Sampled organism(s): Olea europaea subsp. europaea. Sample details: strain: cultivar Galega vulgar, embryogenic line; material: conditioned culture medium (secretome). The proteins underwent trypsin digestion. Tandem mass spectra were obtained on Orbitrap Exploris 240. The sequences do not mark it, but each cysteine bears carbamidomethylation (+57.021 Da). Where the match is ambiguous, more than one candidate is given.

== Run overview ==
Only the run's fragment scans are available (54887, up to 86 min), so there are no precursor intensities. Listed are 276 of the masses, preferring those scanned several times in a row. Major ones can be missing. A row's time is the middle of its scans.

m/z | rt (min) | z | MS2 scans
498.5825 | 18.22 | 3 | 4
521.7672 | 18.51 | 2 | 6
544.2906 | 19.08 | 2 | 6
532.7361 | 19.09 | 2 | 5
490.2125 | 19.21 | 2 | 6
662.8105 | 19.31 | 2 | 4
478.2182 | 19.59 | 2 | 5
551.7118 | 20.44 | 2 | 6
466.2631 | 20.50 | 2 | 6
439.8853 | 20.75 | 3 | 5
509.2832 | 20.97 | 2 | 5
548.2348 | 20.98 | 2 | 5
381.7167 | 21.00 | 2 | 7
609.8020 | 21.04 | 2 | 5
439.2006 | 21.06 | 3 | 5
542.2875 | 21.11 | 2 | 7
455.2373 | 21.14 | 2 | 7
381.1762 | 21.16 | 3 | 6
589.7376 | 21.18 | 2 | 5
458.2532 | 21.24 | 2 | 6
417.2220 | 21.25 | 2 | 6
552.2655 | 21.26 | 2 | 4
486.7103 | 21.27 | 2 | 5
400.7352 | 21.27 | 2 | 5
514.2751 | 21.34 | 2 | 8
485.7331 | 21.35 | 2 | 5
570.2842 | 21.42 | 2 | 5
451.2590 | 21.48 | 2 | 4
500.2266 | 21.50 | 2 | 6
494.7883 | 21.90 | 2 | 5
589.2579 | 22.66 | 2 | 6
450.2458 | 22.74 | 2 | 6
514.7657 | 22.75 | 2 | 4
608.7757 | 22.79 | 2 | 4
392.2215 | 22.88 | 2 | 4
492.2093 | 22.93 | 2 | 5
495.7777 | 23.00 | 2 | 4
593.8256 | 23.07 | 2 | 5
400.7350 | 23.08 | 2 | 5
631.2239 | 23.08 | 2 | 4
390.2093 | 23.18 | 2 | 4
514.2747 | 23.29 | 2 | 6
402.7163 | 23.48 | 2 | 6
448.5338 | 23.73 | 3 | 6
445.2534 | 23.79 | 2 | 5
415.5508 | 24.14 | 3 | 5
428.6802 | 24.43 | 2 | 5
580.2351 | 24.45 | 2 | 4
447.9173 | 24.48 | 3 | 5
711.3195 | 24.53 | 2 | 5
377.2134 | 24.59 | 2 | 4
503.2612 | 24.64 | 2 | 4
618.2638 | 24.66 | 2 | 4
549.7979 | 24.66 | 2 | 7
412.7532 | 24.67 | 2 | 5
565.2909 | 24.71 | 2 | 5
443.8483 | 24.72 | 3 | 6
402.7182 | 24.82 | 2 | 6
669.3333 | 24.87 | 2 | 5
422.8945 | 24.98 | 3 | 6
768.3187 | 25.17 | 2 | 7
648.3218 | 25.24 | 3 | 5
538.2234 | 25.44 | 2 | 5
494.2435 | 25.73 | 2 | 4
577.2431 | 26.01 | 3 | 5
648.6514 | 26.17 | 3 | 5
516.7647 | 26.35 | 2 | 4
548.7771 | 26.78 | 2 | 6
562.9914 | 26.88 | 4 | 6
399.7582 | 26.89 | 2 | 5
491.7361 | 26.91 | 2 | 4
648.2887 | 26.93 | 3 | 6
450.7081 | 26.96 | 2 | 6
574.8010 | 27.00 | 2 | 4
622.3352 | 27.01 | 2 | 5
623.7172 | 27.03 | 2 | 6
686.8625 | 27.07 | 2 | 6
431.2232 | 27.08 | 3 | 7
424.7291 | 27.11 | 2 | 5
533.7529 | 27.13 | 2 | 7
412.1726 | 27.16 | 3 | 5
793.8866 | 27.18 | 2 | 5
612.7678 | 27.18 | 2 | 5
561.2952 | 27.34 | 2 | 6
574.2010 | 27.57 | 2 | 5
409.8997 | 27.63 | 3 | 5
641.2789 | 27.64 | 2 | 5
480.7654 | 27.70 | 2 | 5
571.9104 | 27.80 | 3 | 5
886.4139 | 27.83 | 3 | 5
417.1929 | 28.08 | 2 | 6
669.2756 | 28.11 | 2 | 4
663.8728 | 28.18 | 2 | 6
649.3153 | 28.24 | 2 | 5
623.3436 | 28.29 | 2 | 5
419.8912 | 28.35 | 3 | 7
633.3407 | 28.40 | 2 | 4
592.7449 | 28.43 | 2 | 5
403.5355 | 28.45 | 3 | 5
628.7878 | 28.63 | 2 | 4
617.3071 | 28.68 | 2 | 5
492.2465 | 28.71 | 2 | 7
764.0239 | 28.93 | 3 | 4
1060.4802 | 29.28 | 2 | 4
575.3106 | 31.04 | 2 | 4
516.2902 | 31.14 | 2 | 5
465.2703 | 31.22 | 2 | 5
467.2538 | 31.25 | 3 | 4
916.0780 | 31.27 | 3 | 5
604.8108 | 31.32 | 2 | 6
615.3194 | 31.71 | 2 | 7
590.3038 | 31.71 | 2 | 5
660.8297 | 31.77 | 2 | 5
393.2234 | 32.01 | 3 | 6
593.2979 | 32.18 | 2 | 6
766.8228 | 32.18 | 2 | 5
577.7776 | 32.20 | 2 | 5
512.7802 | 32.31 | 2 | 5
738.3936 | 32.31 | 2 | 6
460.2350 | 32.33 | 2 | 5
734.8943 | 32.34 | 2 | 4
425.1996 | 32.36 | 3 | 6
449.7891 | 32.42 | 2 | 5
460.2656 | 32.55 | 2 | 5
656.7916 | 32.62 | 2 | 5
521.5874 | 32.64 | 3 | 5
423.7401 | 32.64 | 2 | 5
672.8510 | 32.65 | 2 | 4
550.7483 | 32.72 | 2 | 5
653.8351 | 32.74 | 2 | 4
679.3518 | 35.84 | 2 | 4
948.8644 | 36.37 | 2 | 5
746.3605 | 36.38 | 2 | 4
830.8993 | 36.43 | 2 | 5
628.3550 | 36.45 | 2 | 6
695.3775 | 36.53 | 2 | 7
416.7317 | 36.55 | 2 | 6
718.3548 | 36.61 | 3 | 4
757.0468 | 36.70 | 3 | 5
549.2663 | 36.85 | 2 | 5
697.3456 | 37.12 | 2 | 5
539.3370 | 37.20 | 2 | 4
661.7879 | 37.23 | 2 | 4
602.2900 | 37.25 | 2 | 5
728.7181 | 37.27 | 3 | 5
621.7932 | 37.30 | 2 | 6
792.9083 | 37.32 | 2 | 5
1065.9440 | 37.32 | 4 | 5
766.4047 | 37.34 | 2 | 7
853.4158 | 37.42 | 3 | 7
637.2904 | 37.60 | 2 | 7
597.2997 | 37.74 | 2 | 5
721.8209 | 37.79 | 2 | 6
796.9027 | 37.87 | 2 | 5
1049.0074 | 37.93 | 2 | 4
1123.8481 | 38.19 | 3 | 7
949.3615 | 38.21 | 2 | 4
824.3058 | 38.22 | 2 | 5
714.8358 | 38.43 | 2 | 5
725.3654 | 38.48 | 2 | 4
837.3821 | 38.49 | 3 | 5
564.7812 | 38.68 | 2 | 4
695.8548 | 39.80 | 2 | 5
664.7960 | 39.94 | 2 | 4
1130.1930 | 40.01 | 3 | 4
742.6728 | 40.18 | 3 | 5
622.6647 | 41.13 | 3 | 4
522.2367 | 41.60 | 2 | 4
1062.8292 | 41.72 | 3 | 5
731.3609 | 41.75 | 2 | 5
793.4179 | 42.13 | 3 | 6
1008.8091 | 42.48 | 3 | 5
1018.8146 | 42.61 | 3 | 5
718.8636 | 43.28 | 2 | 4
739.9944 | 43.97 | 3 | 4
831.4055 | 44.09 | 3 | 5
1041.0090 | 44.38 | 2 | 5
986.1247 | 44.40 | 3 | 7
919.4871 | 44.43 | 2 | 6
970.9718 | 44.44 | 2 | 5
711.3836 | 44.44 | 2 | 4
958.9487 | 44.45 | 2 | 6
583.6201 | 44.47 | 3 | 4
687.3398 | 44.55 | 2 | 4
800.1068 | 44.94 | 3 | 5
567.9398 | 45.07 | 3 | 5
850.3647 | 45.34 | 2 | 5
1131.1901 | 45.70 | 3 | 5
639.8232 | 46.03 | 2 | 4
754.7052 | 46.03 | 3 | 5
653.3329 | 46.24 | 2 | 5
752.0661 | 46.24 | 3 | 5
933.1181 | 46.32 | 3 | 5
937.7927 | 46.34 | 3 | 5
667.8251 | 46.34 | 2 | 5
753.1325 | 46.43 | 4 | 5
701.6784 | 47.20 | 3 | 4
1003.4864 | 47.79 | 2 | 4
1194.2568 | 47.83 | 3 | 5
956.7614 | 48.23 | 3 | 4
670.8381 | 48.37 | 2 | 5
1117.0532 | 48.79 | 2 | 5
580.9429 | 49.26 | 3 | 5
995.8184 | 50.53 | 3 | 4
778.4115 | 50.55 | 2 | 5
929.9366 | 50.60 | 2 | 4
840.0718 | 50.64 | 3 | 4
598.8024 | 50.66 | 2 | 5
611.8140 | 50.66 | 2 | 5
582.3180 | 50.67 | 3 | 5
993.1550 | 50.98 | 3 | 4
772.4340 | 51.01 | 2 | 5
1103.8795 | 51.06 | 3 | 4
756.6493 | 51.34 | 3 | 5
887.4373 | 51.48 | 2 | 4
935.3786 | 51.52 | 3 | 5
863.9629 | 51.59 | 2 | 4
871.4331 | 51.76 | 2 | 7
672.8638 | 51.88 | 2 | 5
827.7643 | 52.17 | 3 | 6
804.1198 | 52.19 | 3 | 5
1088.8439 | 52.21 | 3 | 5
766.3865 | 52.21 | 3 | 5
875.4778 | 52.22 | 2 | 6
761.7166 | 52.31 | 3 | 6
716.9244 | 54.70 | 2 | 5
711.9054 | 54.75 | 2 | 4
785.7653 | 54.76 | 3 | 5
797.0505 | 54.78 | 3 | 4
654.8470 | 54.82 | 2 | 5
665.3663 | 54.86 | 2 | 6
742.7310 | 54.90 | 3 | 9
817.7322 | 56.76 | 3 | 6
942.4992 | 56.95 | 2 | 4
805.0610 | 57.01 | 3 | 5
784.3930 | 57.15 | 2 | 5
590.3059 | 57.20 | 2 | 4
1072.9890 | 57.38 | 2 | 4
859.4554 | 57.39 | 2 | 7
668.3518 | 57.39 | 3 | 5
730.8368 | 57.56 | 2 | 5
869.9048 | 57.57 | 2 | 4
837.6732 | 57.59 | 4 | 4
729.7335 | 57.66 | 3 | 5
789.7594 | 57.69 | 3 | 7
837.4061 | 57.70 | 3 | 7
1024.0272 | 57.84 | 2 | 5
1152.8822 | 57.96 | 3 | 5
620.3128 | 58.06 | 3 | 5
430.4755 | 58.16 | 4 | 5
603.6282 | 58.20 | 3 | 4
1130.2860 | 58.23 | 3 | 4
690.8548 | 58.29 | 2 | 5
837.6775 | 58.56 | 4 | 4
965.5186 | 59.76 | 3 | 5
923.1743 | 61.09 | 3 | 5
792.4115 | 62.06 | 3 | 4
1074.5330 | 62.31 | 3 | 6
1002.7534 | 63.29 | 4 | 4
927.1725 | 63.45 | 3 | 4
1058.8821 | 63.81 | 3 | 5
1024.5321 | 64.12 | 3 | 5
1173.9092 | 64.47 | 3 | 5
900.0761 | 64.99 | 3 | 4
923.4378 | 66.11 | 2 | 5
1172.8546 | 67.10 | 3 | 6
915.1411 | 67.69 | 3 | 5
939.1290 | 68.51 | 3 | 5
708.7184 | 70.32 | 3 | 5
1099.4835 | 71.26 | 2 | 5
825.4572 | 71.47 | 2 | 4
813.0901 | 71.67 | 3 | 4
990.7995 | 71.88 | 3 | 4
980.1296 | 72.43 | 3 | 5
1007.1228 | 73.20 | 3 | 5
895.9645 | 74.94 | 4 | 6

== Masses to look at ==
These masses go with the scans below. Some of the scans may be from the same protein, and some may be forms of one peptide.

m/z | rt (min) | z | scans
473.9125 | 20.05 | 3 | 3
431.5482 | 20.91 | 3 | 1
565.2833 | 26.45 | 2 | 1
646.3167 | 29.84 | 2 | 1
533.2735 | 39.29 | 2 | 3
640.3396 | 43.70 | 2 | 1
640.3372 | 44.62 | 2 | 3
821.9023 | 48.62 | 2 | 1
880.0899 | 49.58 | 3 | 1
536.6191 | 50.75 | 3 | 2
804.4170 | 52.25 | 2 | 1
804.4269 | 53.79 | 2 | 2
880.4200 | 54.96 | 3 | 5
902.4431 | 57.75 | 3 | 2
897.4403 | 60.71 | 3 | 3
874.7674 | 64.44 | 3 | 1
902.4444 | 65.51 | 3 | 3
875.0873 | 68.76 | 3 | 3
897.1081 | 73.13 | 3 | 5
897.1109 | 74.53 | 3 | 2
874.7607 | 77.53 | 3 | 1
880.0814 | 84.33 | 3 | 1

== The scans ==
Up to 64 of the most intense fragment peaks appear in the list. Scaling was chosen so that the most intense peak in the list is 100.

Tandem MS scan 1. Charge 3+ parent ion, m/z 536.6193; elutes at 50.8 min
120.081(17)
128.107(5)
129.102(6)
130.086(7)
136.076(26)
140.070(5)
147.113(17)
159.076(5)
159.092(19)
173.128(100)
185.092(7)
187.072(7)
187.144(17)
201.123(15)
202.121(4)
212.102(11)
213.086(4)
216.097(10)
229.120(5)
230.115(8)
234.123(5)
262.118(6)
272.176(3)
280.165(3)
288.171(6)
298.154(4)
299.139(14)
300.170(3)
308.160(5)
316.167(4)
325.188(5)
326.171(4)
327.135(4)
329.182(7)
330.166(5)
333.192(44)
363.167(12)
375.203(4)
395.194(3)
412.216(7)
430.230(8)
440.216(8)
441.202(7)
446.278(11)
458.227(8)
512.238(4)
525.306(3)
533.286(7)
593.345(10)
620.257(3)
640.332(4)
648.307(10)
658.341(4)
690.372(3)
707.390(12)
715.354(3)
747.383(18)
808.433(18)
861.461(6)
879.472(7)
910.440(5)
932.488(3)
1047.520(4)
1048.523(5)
Hits:
1. SIQTLDAATNFIWK - firm
From: PRp27-like protein (OLEA9_A082513, I6ZPI0)
Peak identities: 147.113 (y1), 333.192 (y2), 446.278 (y3), 593.345 (y4), 707.390 (y5), 808.433 (y6), 879.472 (y7), 640.332 (y11^2+), 201.123 (b2), 329.182 (b3), 430.230 (b4), 658.341 (b6), 129.102 (y1-H2O), 130.086 (y1-NH3), 316.167 (y2-NH3), 861.461 (y7-H2O), 1047.520 (y9-H2O), 412.216 (b4-H2O), 525.306 (b5-H2O), 173.128 (a2), 159.076 (DA-CO internal), 187.072 (DA internal), 202.121 (QT-CO internal), 212.102 (QT-H2O internal), 216.097 (TN internal), 229.120 (LD internal), 230.115 (QT internal), 234.123 (NF-CO internal), 262.118 (NF internal), 272.176 (IW-CO internal), 300.170 (IW internal), 330.166 (TLD internal), 363.167 (TNF internal), 375.203 (NFI internal), 458.227 (QTLD internal), 120.081 (Imm-F), 159.092 (Imm-W), 1048.523 (y9-H2O iso1)

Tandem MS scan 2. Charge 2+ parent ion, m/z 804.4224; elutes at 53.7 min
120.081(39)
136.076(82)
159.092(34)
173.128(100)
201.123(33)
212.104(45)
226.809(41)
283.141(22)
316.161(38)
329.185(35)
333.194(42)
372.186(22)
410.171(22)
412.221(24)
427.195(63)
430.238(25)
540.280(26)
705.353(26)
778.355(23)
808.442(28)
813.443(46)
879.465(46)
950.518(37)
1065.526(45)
Same neutral mass as scan 1, in a different charge state, but 3 min later. The peaks in common include scan 1's b2, b3, b4, y2, y6 and y7.
Hits:
1. SIQTLDAATNFIWK - firm
From: PRp27-like protein (OLEA9_A082513, I6ZPI0)
Peak identities: 333.194 (y2), 808.442 (y6), 879.465 (y7), 950.518 (y8), 1065.526 (y9), 201.123 (b2), 329.185 (b3), 430.238 (b4), 316.161 (y2-NH3), 412.221 (b4-H2O), 173.128 (a2), 120.081 (Imm-F), 159.092 (Imm-W)

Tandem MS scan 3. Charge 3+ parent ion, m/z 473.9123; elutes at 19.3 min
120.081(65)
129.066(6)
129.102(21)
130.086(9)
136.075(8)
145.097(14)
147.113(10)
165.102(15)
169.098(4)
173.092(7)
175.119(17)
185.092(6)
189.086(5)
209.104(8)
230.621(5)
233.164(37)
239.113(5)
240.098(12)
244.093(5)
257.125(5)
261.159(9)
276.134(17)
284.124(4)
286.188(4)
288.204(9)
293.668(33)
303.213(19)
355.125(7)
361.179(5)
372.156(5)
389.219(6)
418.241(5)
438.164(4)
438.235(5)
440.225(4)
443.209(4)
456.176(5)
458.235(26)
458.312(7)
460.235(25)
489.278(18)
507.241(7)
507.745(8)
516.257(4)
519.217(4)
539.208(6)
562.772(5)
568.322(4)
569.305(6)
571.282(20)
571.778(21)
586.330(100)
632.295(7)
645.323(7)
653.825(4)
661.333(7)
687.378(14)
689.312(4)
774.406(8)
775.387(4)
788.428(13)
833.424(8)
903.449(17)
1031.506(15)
Hits:
1. IFQQDTTPADRK - firm
From: PRp27-like protein (OLEA9_A082513, I6ZPI0)
Peak identities: 147.113 (y1), 303.213 (y2), 418.241 (y3), 489.278 (y4), 586.330 (y5), 293.668 (y5^2+), 687.378 (y6), 788.428 (y7), 903.449 (y8), 1031.506 (y9), 516.257 (y9^2+), 653.825 (y11^2+), 261.159 (b2), 389.219 (b3), 632.295 (b5), 129.102 (y1-H2O), 130.086 (y1-NH3), 286.188 (y2-NH3), 568.322 (y5-H2O), 569.305 (y5-NH3), 507.745 (y9-NH3^2+), 571.282 (y10-H2O^2+), 571.778 (y10-NH3^2+), 233.164 (a2), 169.098 (PA internal), 244.093 (QD internal), 257.125 (QQ internal), 276.134 (FQ internal), 284.124 (PAD internal), 440.225 (PADR internal), 519.217 (FQQD internal), 120.081 (Imm-F)

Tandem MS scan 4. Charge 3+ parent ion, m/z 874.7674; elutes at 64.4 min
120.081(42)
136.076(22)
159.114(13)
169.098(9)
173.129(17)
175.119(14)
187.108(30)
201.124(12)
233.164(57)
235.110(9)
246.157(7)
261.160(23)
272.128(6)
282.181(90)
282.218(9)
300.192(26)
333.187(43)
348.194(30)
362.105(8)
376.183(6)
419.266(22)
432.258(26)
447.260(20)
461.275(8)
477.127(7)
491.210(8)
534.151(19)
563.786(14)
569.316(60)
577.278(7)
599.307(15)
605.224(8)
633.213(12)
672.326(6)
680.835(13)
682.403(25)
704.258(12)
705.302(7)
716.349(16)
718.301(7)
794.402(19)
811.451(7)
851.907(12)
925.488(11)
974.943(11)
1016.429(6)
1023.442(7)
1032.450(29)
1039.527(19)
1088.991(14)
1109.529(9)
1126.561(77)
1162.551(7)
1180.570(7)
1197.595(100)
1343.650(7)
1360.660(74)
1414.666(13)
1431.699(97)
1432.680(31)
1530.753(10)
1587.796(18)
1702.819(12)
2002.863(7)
Hits:
1. VSLFIDNMDGVAYASNNEIHVSAR - good
From: a variant or close relative of PRp27-like protein (OLEA9_A082513, I6ZPI0)
Peak identities: 175.119 (y1), 246.157 (y2), 333.187 (y3), 432.258 (y4), 569.316 (y5), 682.403 (y6), 811.451 (y7), 925.488 (y8), 1039.527 (y9), 1126.561 (y10), 563.786 (y10^2+), 1197.595 (y11), 599.307 (y11^2+), 1360.660 (y12), 680.835 (y12^2+), 1431.699 (y13), 716.349 (y13^2+), 1530.753 (y14), 1587.796 (y15), 794.402 (y15^2+), 1702.819 (y16), 851.907 (y16^2+), 187.108 (b2), 300.192 (b3), 447.260 (b4), 1109.529 (y10-NH3), 1180.570 (y11-NH3), 1343.650 (y12-NH3), 672.326 (y12-NH3^2+), 1414.666 (y13-NH3), 1023.442 (y19-NH3^2+), 169.098 (b2-H2O), 282.181 (b3-H2O), 159.114 (a2), 419.266 (a4), 173.129 (SL-CO internal), 201.124 (SL internal), 233.164 (LF-CO internal), 235.110 (AY internal), 261.160 (LF internal), 348.194 (SLF internal), 461.275 (SLFI internal), 120.081 (Imm-F), 136.076 (Imm-Y)

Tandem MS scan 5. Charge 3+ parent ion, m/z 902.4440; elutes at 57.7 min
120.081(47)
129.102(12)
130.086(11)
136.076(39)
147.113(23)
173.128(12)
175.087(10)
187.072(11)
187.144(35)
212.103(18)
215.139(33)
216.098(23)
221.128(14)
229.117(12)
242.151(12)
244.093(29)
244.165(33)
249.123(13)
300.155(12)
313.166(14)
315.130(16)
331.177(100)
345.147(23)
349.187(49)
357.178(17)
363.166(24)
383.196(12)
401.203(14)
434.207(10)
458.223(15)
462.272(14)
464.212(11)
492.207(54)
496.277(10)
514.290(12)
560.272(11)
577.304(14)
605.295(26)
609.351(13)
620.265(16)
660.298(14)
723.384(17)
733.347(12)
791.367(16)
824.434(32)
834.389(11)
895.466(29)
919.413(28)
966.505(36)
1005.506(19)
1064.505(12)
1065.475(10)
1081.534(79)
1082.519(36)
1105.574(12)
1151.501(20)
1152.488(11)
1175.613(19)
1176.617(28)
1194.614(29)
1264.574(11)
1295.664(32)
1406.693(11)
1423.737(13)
Hits:
1. FTNEIGEQYSIQTLDAATNFIW[+15.9949]K - good
From: PRp27-like protein (OLEA9_A082513, I6ZPI0)
Peak identities: 147.113 (y1), 349.187 (y2), 462.272 (y3), 723.384 (y5), 824.434 (y6), 895.466 (y7), 966.505 (y8), 1081.534 (y9), 1194.614 (y10), 1295.664 (y11), 1423.737 (y12), 249.123 (b2), 363.166 (b3), 492.207 (b4), 605.295 (b5), 919.413 (b8), 129.102 (y1-H2O), 130.086 (y1-NH3), 331.177 (y2-H2O), 1064.505 (y9-NH3), 1176.617 (y10-H2O), 1406.693 (y12-NH3), 1151.501 (b10-H2O), 1152.488 (b10-NH3), 1264.574 (b11-H2O), 221.128 (a2), 464.212 (a4), 187.072 (GE internal), 187.144 (TL-CO internal), 215.139 (TL internal), 216.098 (TN internal), 229.117 (LD internal), 242.151 (IQ internal), 244.093 (NE internal), 300.155 (EIG internal), 315.130 (GEQ internal), 357.178 (NEI internal), 401.203 (TLDA internal), 434.207 (ATNF internal), 458.223 (TNEI internal), 120.081 (Imm-F), 136.076 (Imm-Y)

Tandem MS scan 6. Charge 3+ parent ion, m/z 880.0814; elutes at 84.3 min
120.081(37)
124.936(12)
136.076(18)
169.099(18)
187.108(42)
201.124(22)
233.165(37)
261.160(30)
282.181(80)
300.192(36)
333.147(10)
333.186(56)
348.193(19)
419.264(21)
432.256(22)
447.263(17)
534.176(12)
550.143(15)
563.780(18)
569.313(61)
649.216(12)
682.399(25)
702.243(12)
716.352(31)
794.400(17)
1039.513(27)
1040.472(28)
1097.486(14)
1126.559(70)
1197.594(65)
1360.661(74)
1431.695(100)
Relative to scan 4, the neutral mass is about 15.94 Da heavier. The peaks in common include scan 4's y6, y10, y10^2+, y11, y12, y13, y13^2+ and y15^2+.
Hits:
1. VSLFIDNM[+15.9949]DGVAYASNNEIHVSAR - good
From: a variant or close relative of PRp27-like protein (OLEA9_A082513, I6ZPI0)
Peak identities: 333.186 (y3), 432.256 (y4), 569.313 (y5), 682.399 (y6), 1126.559 (y10), 563.780 (y10^2+), 1197.594 (y11), 1360.661 (y12), 1431.695 (y13), 716.352 (y13^2+), 794.400 (y15^2+), 187.108 (b2), 300.192 (b3), 447.263 (b4), 169.099 (b2-H2O), 282.181 (b3-H2O), 419.264 (a4), 201.124 (SL internal), 233.165 (LF-CO internal), 261.160 (LF internal), 348.193 (SLF internal), 120.081 (Imm-F), 136.076 (Imm-Y)

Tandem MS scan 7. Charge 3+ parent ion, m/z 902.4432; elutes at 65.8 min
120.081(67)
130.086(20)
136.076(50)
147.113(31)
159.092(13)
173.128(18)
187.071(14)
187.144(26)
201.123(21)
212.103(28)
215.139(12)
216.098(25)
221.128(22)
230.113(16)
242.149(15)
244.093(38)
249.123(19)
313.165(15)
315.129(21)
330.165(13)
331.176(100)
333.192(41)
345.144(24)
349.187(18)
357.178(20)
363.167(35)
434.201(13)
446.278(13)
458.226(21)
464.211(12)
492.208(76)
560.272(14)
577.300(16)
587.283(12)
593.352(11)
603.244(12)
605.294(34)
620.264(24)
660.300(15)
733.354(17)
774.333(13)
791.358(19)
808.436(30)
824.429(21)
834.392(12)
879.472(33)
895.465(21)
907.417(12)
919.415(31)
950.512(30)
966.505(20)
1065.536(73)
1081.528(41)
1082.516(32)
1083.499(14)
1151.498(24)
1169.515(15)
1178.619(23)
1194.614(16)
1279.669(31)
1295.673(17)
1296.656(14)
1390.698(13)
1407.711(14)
Hits: no confident match

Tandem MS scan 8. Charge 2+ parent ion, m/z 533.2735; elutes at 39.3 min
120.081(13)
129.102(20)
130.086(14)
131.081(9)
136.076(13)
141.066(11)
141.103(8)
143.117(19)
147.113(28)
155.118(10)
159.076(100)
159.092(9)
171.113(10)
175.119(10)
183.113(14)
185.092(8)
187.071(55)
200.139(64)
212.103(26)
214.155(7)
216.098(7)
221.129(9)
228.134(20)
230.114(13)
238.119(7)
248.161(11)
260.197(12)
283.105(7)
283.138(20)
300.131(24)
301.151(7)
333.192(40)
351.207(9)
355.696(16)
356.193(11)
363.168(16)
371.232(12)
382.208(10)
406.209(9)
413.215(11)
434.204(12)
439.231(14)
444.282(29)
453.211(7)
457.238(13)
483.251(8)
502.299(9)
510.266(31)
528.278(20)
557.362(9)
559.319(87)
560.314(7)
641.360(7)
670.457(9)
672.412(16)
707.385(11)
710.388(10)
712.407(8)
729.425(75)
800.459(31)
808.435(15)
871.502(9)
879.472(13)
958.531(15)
Against scan 2, the neutral mass is about 542.30 Da lighter. The peaks in common include that scan's y2, y6 and y7.
Hits:
1. DAATNFIWK - firm
From: PRp27-like protein (OLEA9_A082513, I6ZPI0)
Peak identities: 147.113 (y1), 333.192 (y2), 707.385 (y5), 808.435 (y6), 879.472 (y7), 187.071 (b2), 129.102 (y1-H2O), 130.086 (y1-NH3), 159.076 (a2), 230.114 (a3), 363.168 (TNF internal), 434.204 (ATNF internal), 120.081 (Imm-F), 159.092 (Imm-W)

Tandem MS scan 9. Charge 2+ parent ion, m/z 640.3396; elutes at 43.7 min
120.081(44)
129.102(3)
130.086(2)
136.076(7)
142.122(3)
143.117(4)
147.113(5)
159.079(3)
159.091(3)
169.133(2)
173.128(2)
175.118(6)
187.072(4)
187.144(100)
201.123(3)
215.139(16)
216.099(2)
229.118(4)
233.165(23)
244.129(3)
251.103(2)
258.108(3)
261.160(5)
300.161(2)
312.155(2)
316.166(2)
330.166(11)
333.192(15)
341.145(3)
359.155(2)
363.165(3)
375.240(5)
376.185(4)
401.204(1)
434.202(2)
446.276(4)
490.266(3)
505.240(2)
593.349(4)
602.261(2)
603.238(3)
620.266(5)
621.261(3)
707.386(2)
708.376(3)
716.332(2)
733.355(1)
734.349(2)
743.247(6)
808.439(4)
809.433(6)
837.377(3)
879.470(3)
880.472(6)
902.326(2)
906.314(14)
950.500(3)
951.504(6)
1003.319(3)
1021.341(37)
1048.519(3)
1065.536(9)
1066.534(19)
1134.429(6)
Compared with scan 8, this peptide measures about 214.13 Da heavier. The peaks in common include that scan's y1, y2, y5, y6 and y7. Moved by the same mass: that scan's b2 to 401.204 (b4 here).
Hits:
1. TLDAATNFIWK - firm
From: PRp27-like protein (OLEA9_A082513, I6ZPI0)
Peak identities: 147.113 (y1), 333.192 (y2), 446.276 (y3), 593.349 (y4), 707.386 (y5), 808.439 (y6), 879.470 (y7), 950.500 (y8), 1065.536 (y9), 215.139 (b2), 330.166 (b3), 401.204 (b4), 129.102 (y1-H2O), 130.086 (y1-NH3), 316.166 (y2-NH3), 1048.519 (y9-NH3), 312.155 (b3-H2O), 187.144 (a2), 187.072 (DA internal), 201.123 (LD-CO internal), 216.099 (TN internal), 229.118 (LD internal), 233.165 (FI-CO internal), 244.129 (AAT internal), 258.108 (DAA internal), 261.160 (FI internal), 359.155 (DAAT internal), 363.165 (TNF internal), 434.202 (ATNF internal), 120.081 (Imm-F), 159.091 (Imm-W)

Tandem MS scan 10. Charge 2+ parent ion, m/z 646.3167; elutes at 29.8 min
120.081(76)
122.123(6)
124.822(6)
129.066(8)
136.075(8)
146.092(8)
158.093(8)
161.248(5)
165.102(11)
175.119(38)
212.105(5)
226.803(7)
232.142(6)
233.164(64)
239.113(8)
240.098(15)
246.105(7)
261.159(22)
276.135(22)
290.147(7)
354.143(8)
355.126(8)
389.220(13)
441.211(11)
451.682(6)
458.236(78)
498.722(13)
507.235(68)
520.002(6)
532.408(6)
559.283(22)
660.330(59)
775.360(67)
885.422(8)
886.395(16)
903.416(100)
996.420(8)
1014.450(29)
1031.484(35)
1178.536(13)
Compared with scan 3, the neutral mass is about 128.10 Da lighter. Shared peaks include scan 3's b2 and b3. Moved by the same mass: scan 3's y2 to 175.119 (y1 here), y3 to 290.147 (y2 here), y5 to 458.236 (y4 here), y6 to 559.283 (y5 here), y7 to 660.330 (y6 here).
Hits:
1. IFQQDTTPADR - firm
From: PRp27-like protein (OLEA9_A082513, I6ZPI0)
Peak identities: 175.119 (y1), 290.147 (y2), 458.236 (y4), 559.283 (y5), 660.330 (y6), 775.360 (y7), 903.416 (y8), 1031.484 (y9), 1178.536 (y10), 261.159 (b2), 389.220 (b3), 158.093 (y1-NH3), 441.211 (y4-NH3), 886.395 (y8-NH3), 1014.450 (y9-NH3), 507.235 (y9-H2O^2+), 233.164 (a2), 276.135 (FQ internal), 120.081 (Imm-F)

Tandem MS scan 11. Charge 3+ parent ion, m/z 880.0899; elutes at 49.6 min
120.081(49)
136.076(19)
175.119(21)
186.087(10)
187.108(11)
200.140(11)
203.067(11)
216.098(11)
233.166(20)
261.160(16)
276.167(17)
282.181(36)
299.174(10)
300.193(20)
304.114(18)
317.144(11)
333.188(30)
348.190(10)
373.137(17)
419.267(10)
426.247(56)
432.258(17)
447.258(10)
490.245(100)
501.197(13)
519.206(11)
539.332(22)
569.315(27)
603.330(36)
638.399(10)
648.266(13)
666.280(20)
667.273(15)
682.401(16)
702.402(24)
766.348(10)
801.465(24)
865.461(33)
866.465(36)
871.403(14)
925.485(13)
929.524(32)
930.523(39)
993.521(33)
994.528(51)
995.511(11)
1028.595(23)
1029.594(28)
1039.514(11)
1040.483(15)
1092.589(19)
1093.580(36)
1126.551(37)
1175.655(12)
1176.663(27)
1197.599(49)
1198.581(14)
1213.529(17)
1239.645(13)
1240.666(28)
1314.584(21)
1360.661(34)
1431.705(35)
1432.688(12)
Same precursor as scan 6, but 35 min earlier. Shared peaks include scan 6's y3, y4, y5, y6, y10, y11, y12 and y13.
Hits:
1. VSLFIDNM[+15.9949]DGVAYASNNEIHVSAR - firm
From: a variant or close relative of PRp27-like protein (OLEA9_A082513, I6ZPI0)
Peak identities: 175.119 (y1), 333.188 (y3), 432.258 (y4), 569.315 (y5), 682.401 (y6), 925.485 (y8), 1039.514 (y9), 1126.551 (y10), 1197.599 (y11), 1360.661 (y12), 1431.705 (y13), 187.108 (b2), 300.193 (b3), 447.258 (b4), 282.181 (b3-H2O), 419.267 (a4), 348.190 (SLF internal), 120.081 (Imm-F), 136.076 (Imm-Y)
Likely co-fragmented peptide: SDTSQFVQYVLPAM[+15.9949]R/2 at m/z 879.44, with 203.067 (b2), 304.114 (b3), 490.245 (y4), 519.206 (b5), 603.330 (y5), 865.461 (y7), 993.521 (y8), 1092.589 (y9)

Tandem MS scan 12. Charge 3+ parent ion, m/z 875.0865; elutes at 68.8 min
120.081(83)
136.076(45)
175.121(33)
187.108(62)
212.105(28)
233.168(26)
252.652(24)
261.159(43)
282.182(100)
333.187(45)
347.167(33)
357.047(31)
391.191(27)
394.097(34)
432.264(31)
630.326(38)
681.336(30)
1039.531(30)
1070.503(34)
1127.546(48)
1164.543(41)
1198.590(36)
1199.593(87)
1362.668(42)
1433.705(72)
Hits:
1. VSLFIDNMDGVAYASNN[+0.9840]EIHVSAR - tentative
2. VSLFIDNMDGVAYASN[+0.9840]NEIHVSAR - speculative
The site of the modification is ambiguous.
From: a variant or close relative of PRp27-like protein (OLEA9_A082513, I6ZPI0), if the peptide is right
Peak identities, taking the likeliest candidate: 175.121 (y1), 333.187 (y3), 432.264 (y4), 1127.546 (y10), 1198.590 (y11), 681.336 (y12^2+), 187.108 (b2), 282.182 (b3-H2O), 233.168 (LF-CO internal), 261.159 (LF internal), 120.081 (Imm-F), 136.076 (Imm-Y)

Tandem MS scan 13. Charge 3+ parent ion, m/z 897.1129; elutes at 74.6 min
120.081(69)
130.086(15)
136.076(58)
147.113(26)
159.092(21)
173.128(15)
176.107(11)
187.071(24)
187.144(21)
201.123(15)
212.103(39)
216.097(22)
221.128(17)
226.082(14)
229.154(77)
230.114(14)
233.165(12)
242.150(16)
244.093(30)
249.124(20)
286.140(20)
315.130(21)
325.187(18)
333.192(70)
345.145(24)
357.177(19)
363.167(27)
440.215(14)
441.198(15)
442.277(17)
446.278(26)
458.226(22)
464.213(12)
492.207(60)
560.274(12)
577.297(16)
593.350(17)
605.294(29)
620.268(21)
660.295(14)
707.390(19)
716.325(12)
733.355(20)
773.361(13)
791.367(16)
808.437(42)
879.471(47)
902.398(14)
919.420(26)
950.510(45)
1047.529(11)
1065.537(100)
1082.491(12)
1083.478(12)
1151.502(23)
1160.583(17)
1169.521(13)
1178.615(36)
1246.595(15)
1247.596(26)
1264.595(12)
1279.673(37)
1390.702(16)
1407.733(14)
Compared with scan 5, this peptide measures about 15.99 Da lighter. The peaks in common include scan 5's b2, b3, b4, b5, b8 and y1. Moved by the same mass: scan 5's y2 to 333.192, y3 to 446.278, y5 to 707.390, y6 to 808.437, y7 to 879.471.
Hits:
1. FTNEIGEQYSIQTLDAATNFIWK - firm
From: PRp27-like protein (OLEA9_A082513, I6ZPI0)
Peak identities: 147.113 (y1), 333.192 (y2), 446.278 (y3), 593.350 (y4), 707.390 (y5), 808.437 (y6), 879.471 (y7), 950.510 (y8), 1065.537 (y9), 1178.615 (y10), 1279.673 (y11), 1407.733 (y12), 249.124 (b2), 363.167 (b3), 492.207 (b4), 605.294 (b5), 791.367 (b7), 919.420 (b8), 1082.491 (b9), 1169.521 (b10), 130.086 (y1-NH3), 1047.529 (y9-H2O), 1390.702 (y12-NH3), 902.398 (b8-NH3), 1151.502 (b10-H2O), 1264.595 (b11-H2O), 221.128 (a2), 464.213 (a4), 577.297 (a5), 173.128 (SI-CO internal), 187.071 (GE internal), 201.123 (SI internal), 212.103 (QT-H2O internal), 216.097 (TN internal), 226.082 (NE-H2O internal), 230.114 (QT internal), 242.150 (IQ internal), 244.093 (NE internal), 315.130 (GEQ internal), 357.177 (NEI internal), 458.226 (TNEI internal), 120.081 (Imm-F), 136.076 (Imm-Y), 159.092 (Imm-W)

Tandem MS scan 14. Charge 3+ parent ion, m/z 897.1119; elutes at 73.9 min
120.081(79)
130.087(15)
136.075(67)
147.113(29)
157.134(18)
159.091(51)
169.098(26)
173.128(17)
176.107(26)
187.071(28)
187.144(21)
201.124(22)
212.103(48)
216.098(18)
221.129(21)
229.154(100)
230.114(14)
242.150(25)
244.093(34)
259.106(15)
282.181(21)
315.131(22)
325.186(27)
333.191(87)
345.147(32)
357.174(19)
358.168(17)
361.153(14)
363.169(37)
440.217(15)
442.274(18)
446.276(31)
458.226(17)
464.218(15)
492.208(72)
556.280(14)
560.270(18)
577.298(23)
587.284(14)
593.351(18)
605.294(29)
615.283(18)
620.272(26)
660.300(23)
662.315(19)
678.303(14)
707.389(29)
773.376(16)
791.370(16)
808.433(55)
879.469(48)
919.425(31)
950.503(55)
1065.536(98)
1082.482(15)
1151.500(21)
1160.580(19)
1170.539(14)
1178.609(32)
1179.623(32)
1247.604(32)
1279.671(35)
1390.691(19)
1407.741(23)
The same precursor as scan 13. Recurring here: that scan's y5, y6, y7, y8, y9, y10, y11 and y12.
Hits:
1. FTNEIGEQYSIQTLDAATNFIWK - firm
From: PRp27-like protein (OLEA9_A082513, I6ZPI0)
Peak identities: 147.113 (y1), 333.191 (y2), 446.276 (y3), 593.351 (y4), 707.389 (y5), 808.433 (y6), 879.469 (y7), 950.503 (y8), 1065.536 (y9), 1178.609 (y10), 1279.671 (y11), 1407.741 (y12), 363.169 (b3), 492.208 (b4), 605.294 (b5), 662.315 (b6), 791.370 (b7), 919.425 (b8), 1082.482 (b9), 130.087 (y1-NH3), 1390.691 (y12-NH3), 587.284 (b5-H2O), 1151.500 (b10-H2O), 221.129 (a2), 464.218 (a4), 577.298 (a5), 173.128 (SI-CO internal), 187.071 (GE internal), 201.124 (SI internal), 212.103 (QT-H2O internal), 216.098 (TN internal), 230.114 (QT internal), 242.150 (IQ internal), 244.093 (NE internal), 315.131 (GEQ internal), 357.174 (NEI internal), 458.226 (TNEI internal), 120.081 (Imm-F), 136.075 (Imm-Y), 159.091 (Imm-W)

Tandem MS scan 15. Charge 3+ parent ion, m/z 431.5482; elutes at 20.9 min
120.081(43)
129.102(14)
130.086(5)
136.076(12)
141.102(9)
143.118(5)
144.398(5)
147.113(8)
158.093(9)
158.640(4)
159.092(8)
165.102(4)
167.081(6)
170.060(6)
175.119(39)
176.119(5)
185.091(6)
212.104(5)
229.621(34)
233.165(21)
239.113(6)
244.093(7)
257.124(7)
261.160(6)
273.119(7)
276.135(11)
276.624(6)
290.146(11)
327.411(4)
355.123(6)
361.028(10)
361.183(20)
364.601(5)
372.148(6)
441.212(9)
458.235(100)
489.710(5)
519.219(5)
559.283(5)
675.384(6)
Hits:
1. IFQQDTTPADR isolated at M+1 - firm
From: PRp27-like protein (OLEA9_A082513, I6ZPI0)
Peak identities: 175.119 (y1), 290.146 (y2), 361.183 (y3), 458.235 (y4), 229.621 (y4^2+), 559.283 (y5), 261.160 (b2), 158.093 (y1-NH3), 273.119 (y2-NH3), 441.212 (y4-NH3), 233.165 (a2), 244.093 (QD internal), 257.124 (QQ internal), 276.135 (FQ internal), 372.148 (QQD internal), 519.219 (FQQD internal), 120.081 (Imm-F)

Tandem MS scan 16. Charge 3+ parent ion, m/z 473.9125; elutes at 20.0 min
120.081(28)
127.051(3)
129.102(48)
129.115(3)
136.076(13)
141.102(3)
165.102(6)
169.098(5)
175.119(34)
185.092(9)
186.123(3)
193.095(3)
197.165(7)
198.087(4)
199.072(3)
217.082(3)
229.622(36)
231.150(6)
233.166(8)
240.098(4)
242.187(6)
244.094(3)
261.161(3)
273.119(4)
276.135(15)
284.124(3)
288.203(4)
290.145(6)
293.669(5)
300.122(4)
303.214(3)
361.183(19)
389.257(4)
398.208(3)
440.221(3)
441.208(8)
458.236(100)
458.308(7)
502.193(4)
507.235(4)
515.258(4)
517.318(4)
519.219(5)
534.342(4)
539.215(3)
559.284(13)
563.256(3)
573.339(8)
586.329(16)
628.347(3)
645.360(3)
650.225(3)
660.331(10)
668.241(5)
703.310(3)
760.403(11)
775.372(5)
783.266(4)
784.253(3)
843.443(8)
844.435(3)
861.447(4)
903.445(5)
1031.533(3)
Compared with scan 10, this peptide measures about 128.10 Da heavier. The peaks in common include that scan's y1, y2, y4, y5 and y6. Shifted by that mass: that scan's b2 to 389.257 (b3 here), b3 to 517.318 (b4 here).
Hits:
1. KIFQQDTTPADR - firm
From: PRp27-like protein (OLEA9_A082513, I6ZPI0)
Peak identities: 175.119 (y1), 290.145 (y2), 361.183 (y3), 458.236 (y4), 229.622 (y4^2+), 559.284 (y5), 660.331 (y6), 242.187 (b2), 389.257 (b3), 517.318 (b4), 760.403 (b6), 861.447 (b7), 273.119 (y2-NH3), 440.221 (y4-H2O), 441.208 (y4-NH3), 507.235 (y9-H2O^2+), 186.123 (b3-H2O^2+), 628.347 (b5-NH3), 843.443 (b7-H2O), 141.102 (PA-CO internal), 169.098 (PA internal), 199.072 (DT-H2O internal), 217.082 (DT internal), 233.166 (IF-CO internal), 244.094 (QD internal), 261.161 (IF internal), 276.135 (FQ internal), 284.124 (PAD internal), 519.219 (FQQD internal), 120.081 (Imm-F), 129.115 (Imm-R)

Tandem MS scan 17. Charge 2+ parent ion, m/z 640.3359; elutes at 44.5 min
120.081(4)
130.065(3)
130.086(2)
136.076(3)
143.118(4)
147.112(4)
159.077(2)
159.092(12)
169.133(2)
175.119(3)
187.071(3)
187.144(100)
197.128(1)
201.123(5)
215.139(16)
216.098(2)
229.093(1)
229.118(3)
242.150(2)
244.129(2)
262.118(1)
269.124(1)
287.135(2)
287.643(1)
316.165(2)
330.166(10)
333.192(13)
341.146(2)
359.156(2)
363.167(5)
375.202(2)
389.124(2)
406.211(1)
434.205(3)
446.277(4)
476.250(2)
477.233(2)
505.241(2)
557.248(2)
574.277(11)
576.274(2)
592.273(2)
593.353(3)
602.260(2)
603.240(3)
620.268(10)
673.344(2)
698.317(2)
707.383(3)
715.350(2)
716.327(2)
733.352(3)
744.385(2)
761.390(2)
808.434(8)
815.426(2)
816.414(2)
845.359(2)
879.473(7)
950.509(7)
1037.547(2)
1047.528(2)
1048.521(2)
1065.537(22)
The same precursor as scan 9. Shared peaks include scan 9's y1, y2, y3, y5, y6, y7, y8 and y9.
Hits:
1. TLDAATNFIWK - firm
From: PRp27-like protein (OLEA9_A082513, I6ZPI0)
Peak identities: 147.112 (y1), 333.192 (y2), 446.277 (y3), 707.383 (y5), 808.434 (y6), 879.473 (y7), 950.509 (y8), 1065.537 (y9), 215.139 (b2), 330.166 (b3), 130.086 (y1-NH3), 316.165 (y2-NH3), 1047.528 (y9-H2O), 197.128 (b2-H2O), 187.144 (a2), 159.077 (DA-CO internal), 187.071 (DA internal), 201.123 (LD-CO internal), 216.098 (TN internal), 229.118 (LD internal), 244.129 (AAT internal), 262.118 (NF internal), 269.124 (ATN-H2O internal), 287.135 (ATN internal), 359.156 (DAAT internal), 363.167 (TNF internal), 375.202 (NFI internal), 434.205 (ATNF internal), 476.250 (TNFI internal), 120.081 (Imm-F), 159.092 (Imm-W)

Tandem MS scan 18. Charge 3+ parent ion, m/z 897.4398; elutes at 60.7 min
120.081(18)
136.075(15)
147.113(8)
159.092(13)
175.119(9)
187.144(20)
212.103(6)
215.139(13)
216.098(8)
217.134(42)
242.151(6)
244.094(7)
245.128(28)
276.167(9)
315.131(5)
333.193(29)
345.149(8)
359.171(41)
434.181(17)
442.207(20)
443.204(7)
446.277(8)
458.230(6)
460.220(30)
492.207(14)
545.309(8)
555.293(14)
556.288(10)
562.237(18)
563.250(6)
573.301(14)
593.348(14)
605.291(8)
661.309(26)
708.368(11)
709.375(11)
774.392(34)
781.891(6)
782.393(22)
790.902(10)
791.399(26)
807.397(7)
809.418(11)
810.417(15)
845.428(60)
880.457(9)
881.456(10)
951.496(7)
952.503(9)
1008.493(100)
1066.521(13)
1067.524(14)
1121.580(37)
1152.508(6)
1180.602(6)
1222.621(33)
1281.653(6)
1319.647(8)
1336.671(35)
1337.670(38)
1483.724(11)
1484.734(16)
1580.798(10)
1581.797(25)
Against scan 13, this peptide measures about 0.98 Da heavier. Recurring here: that scan's b4, b5, y1, y2, y3 and y4. Shifted by that mass: scan 13's y5 to 708.368, y6 to 809.418, y7 to 880.457, y8 to 951.496, y9 to 1066.521.
Hits:
1. FTNEIGEQYSIQTLDAATN[+0.9840]FIWK - firm
From: PRp27-like protein (OLEA9_A082513, I6ZPI0)
Peak identities: 147.113 (y1), 333.193 (y2), 446.277 (y3), 593.348 (y4), 708.368 (y5), 809.418 (y6), 880.457 (y7), 951.496 (y8), 1066.521 (y9), 492.207 (b4), 605.291 (b5), 120.081 (Imm-F), 136.075 (Imm-Y), 159.092 (Imm-W), 881.456 (y7 iso1), 1067.524 (y9 iso1)

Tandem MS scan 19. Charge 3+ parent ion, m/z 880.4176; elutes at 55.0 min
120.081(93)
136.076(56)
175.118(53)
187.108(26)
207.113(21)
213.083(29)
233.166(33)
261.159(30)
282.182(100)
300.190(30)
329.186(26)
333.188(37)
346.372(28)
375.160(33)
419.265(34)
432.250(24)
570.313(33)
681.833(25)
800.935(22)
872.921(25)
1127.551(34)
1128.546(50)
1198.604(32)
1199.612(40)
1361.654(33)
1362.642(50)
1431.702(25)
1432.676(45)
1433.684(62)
Hits:
1. VSLFIDNM[+15.9949]DGVAYASNN[+0.9840]EIHVSAR - tentative
2. VSLFIDNM[+15.9949]DGVAYASN[+0.9840]NEIHVSAR - tentative
The site of the modification is ambiguous.
From: a variant or close relative of PRp27-like protein (OLEA9_A082513, I6ZPI0), if the peptide is right
Peak identities, taking the likeliest candidate: 175.118 (y1), 333.188 (y3), 432.250 (y4), 1127.551 (y10), 1198.604 (y11), 1361.654 (y12), 1432.676 (y13), 187.108 (b2), 300.190 (b3), 282.182 (b3-H2O), 233.166 (LF-CO internal), 261.159 (LF internal), 120.081 (Imm-F), 136.076 (Imm-Y), 1199.612 (y11 iso1), 1433.684 (y13 iso1)

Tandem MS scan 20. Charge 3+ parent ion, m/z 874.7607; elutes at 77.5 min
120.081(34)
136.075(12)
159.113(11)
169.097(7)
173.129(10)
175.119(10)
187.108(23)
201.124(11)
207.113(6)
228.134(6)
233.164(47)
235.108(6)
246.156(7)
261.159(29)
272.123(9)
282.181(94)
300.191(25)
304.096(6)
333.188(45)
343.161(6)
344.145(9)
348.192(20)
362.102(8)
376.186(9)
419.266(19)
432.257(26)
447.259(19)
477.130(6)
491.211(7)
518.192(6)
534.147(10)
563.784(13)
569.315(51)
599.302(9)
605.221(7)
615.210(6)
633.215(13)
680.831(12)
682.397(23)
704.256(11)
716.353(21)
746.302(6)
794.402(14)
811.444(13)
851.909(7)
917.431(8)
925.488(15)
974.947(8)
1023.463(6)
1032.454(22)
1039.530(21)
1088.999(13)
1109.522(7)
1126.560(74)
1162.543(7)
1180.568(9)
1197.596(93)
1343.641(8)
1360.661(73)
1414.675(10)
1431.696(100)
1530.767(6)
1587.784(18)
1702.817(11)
Same precursor as scan 4, but 13 min later. Recurring here: that scan's y12^2+, y13, y13^2+, y14, y15, y15^2+, y16 and y16^2+.
Hits:
1. VSLFIDNMDGVAYASNNEIHVSAR - firm
From: a variant or close relative of PRp27-like protein (OLEA9_A082513, I6ZPI0)
Peak identities: 175.119 (y1), 246.156 (y2), 333.188 (y3), 432.257 (y4), 569.315 (y5), 682.397 (y6), 811.444 (y7), 925.488 (y8), 1039.530 (y9), 1126.560 (y10), 563.784 (y10^2+), 1197.596 (y11), 599.302 (y11^2+), 1360.661 (y12), 680.831 (y12^2+), 1431.696 (y13), 716.353 (y13^2+), 1530.767 (y14), 1587.784 (y15), 794.402 (y15^2+), 1702.817 (y16), 851.909 (y16^2+), 917.431 (y17^2+), 187.108 (b2), 300.191 (b3), 447.259 (b4), 1180.568 (y11-NH3), 1343.641 (y12-NH3), 1414.675 (y13-NH3), 169.097 (b2-H2O), 282.181 (b3-H2O), 159.113 (a2), 419.266 (a4), 173.129 (SL-CO internal), 201.124 (SL internal), 207.113 (AY-CO internal), 228.134 (GVA internal), 233.164 (LF-CO internal), 235.108 (AY internal), 261.159 (LF internal), 272.123 (DGV internal), 304.096 (MDG internal), 343.161 (IDN internal), 348.192 (SLF internal), 376.186 (FID internal), 120.081 (Imm-F), 136.075 (Imm-Y)

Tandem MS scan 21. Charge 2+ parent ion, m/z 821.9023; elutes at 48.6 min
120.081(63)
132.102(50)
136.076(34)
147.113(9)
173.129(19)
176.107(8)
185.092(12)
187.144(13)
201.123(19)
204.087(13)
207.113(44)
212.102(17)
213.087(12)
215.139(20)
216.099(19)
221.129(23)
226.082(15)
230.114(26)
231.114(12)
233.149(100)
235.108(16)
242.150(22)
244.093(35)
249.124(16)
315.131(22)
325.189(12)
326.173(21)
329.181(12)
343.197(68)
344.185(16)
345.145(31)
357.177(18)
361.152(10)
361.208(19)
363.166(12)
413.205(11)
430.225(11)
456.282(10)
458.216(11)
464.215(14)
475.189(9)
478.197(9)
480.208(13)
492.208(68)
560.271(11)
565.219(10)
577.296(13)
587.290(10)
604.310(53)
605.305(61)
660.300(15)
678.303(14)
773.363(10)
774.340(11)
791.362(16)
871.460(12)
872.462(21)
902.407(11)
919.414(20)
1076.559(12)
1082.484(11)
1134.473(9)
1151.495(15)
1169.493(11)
Against scan 14, this peptide measures about 1046.52 Da lighter. Recurring here: that scan's b3, b4, b7, b8 and b9. Shifted by that mass: that scan's y11 to 233.149 (y2 here), y12 to 361.208 (y3 here).
Hits:
1. FTNEIGEQYSIQTL - firm
From: PRp27-like protein (OLEA9_A082513, I6ZPI0)
Peak identities: 132.102 (y1), 233.149 (y2), 361.208 (y3), 249.124 (b2), 363.166 (b3), 492.208 (b4), 791.362 (b7), 919.414 (b8), 1082.484 (b9), 215.139 (y2-H2O), 343.197 (y3-H2O), 344.185 (y3-NH3), 456.282 (y4-H2O), 231.114 (b2-H2O), 1151.495 (b10-H2O), 221.129 (a2), 464.215 (a4), 173.129 (SI-CO internal), 201.123 (SI internal), 212.102 (QT-H2O internal), 216.099 (TN internal), 226.082 (NE-H2O internal), 230.114 (QT internal), 242.150 (IQ internal), 244.093 (NE internal), 315.131 (GEQ internal), 329.181 (SIQ internal), 357.177 (NEI internal), 120.081 (Imm-F), 136.076 (Imm-Y)

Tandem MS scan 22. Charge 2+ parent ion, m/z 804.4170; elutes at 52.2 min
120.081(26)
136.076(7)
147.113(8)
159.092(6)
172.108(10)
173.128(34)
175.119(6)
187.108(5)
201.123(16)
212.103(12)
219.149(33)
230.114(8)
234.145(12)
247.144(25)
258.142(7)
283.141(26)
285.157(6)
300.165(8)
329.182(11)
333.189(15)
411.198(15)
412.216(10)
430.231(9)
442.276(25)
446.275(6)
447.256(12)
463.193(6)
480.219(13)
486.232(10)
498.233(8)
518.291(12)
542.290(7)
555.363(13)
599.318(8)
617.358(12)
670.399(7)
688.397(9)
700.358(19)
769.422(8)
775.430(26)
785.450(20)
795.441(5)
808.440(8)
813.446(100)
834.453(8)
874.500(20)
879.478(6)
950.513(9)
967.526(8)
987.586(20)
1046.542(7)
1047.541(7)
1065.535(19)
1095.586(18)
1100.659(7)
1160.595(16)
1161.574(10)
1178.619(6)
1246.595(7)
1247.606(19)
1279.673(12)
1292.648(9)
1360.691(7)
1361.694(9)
The same precursor as scan 2. The peaks in common include scan 2's b2, b3, b4, y2, y6, y7, y8 and y9.
Hits:
1. SIQTLDAATNFIWK - good
From: PRp27-like protein (OLEA9_A082513, I6ZPI0)
Peak identities: 147.113 (y1), 333.189 (y2), 446.275 (y3), 808.440 (y6), 879.478 (y7), 950.513 (y8), 1065.535 (y9), 1178.619 (y10), 1279.673 (y11), 201.123 (b2), 329.182 (b3), 430.231 (b4), 1047.541 (y9-H2O), 1160.595 (y10-H2O), 1161.574 (y10-NH3), 412.216 (b4-H2O), 173.128 (a2), 120.081 (Imm-F), 159.092 (Imm-W)

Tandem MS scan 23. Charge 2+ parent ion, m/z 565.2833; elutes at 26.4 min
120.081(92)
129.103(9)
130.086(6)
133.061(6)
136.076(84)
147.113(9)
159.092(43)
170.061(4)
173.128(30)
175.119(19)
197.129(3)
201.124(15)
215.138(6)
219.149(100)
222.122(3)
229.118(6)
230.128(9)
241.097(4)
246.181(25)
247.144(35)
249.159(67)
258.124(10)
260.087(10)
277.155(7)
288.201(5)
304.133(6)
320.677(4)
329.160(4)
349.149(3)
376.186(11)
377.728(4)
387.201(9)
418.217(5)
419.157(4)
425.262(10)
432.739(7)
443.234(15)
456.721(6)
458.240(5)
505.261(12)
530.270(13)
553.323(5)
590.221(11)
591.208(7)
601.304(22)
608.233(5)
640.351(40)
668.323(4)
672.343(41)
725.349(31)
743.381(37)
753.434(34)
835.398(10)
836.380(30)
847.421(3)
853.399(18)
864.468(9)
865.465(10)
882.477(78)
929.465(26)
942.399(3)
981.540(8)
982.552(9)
Hits:
1. YIQGYSGDVK - good
From: PRp27-like protein (OLEA9_A082513, I6ZPI0)
Peak identities: 147.113 (y1), 246.181 (y2), 505.261 (y5), 668.323 (y6), 725.349 (y7), 853.399 (y8), 277.155 (b2), 129.103 (y1-H2O), 130.086 (y1-NH3), 835.398 (y8-H2O), 836.380 (y8-NH3), 387.201 (b3-H2O), 249.159 (a2), 260.087 (SGD internal), 349.149 (QGY internal), 136.076 (Imm-Y)

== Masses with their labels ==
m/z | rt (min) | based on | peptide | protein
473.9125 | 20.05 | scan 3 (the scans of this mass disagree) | IFQQDTTPADRK | PRp27-like protein (I6ZPI0)
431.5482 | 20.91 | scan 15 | IFQQDTTPADR isolated at M+1 | PRp27-like protein (I6ZPI0)
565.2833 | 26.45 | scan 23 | YIQGYSGDVK | PRp27-like protein (I6ZPI0)
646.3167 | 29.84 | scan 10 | IFQQDTTPADR | PRp27-like protein (I6ZPI0)
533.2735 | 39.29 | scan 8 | DAATNFIWK | PRp27-like protein (I6ZPI0)
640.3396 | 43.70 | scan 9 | TLDAATNFIWK | PRp27-like protein (I6ZPI0)
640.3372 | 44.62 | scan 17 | TLDAATNFIWK | PRp27-like protein (I6ZPI0)
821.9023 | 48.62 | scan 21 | FTNEIGEQYSIQTL | PRp27-like protein (I6ZPI0)
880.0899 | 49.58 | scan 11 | VSLFIDNM[+15.9949]DGVAYASNNEIHVSAR | a variant or close relative of PRp27-like protein (I6ZPI0)
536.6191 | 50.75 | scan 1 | SIQTLDAATNFIWK | PRp27-like protein (I6ZPI0)
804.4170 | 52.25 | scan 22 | SIQTLDAATNFIWK | PRp27-like protein (I6ZPI0)
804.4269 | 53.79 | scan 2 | SIQTLDAATNFIWK | PRp27-like protein (I6ZPI0)
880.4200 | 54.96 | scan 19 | VSLFIDNM[+15.9949]DGVAYASNN[+0.9840]EIHVSAR (only a guess) | a variant or close relative of PRp27-like protein (I6ZPI0), if the peptide is right
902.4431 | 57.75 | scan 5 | FTNEIGEQYSIQTLDAATNFIW[+15.9949]K | PRp27-like protein (I6ZPI0)
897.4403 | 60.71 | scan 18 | FTNEIGEQYSIQTLDAATN[+0.9840]FIWK | PRp27-like protein (I6ZPI0)
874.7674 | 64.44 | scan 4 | VSLFIDNMDGVAYASNNEIHVSAR | a variant or close relative of PRp27-like protein (I6ZPI0)
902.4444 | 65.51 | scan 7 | unknown | -
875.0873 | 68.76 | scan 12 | VSLFIDNMDGVAYASNN[+0.9840]EIHVSAR (only a guess) | a variant or close relative of PRp27-like protein (I6ZPI0), if the peptide is right
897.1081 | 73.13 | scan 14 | FTNEIGEQYSIQTLDAATNFIWK | PRp27-like protein (I6ZPI0)
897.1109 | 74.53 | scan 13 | FTNEIGEQYSIQTLDAATNFIWK | PRp27-like protein (I6ZPI0)
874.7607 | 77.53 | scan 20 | VSLFIDNMDGVAYASNNEIHVSAR | a variant or close relative of PRp27-like protein (I6ZPI0)
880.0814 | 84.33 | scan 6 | VSLFIDNM[+15.9949]DGVAYASNNEIHVSAR | a variant or close relative of PRp27-like protein (I6ZPI0)

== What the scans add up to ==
- Scans 1, 2, 3, 4, 5, 6, 8, 9, 10, 11, 13, 14, 15, 16, 17, 18, 20, 21, 22 and 23: 10 peptides of PRp27-like protein (OLEA9_A082513, I6ZPI0) or of its close relatives. Scans 12 and 19 may belong here too.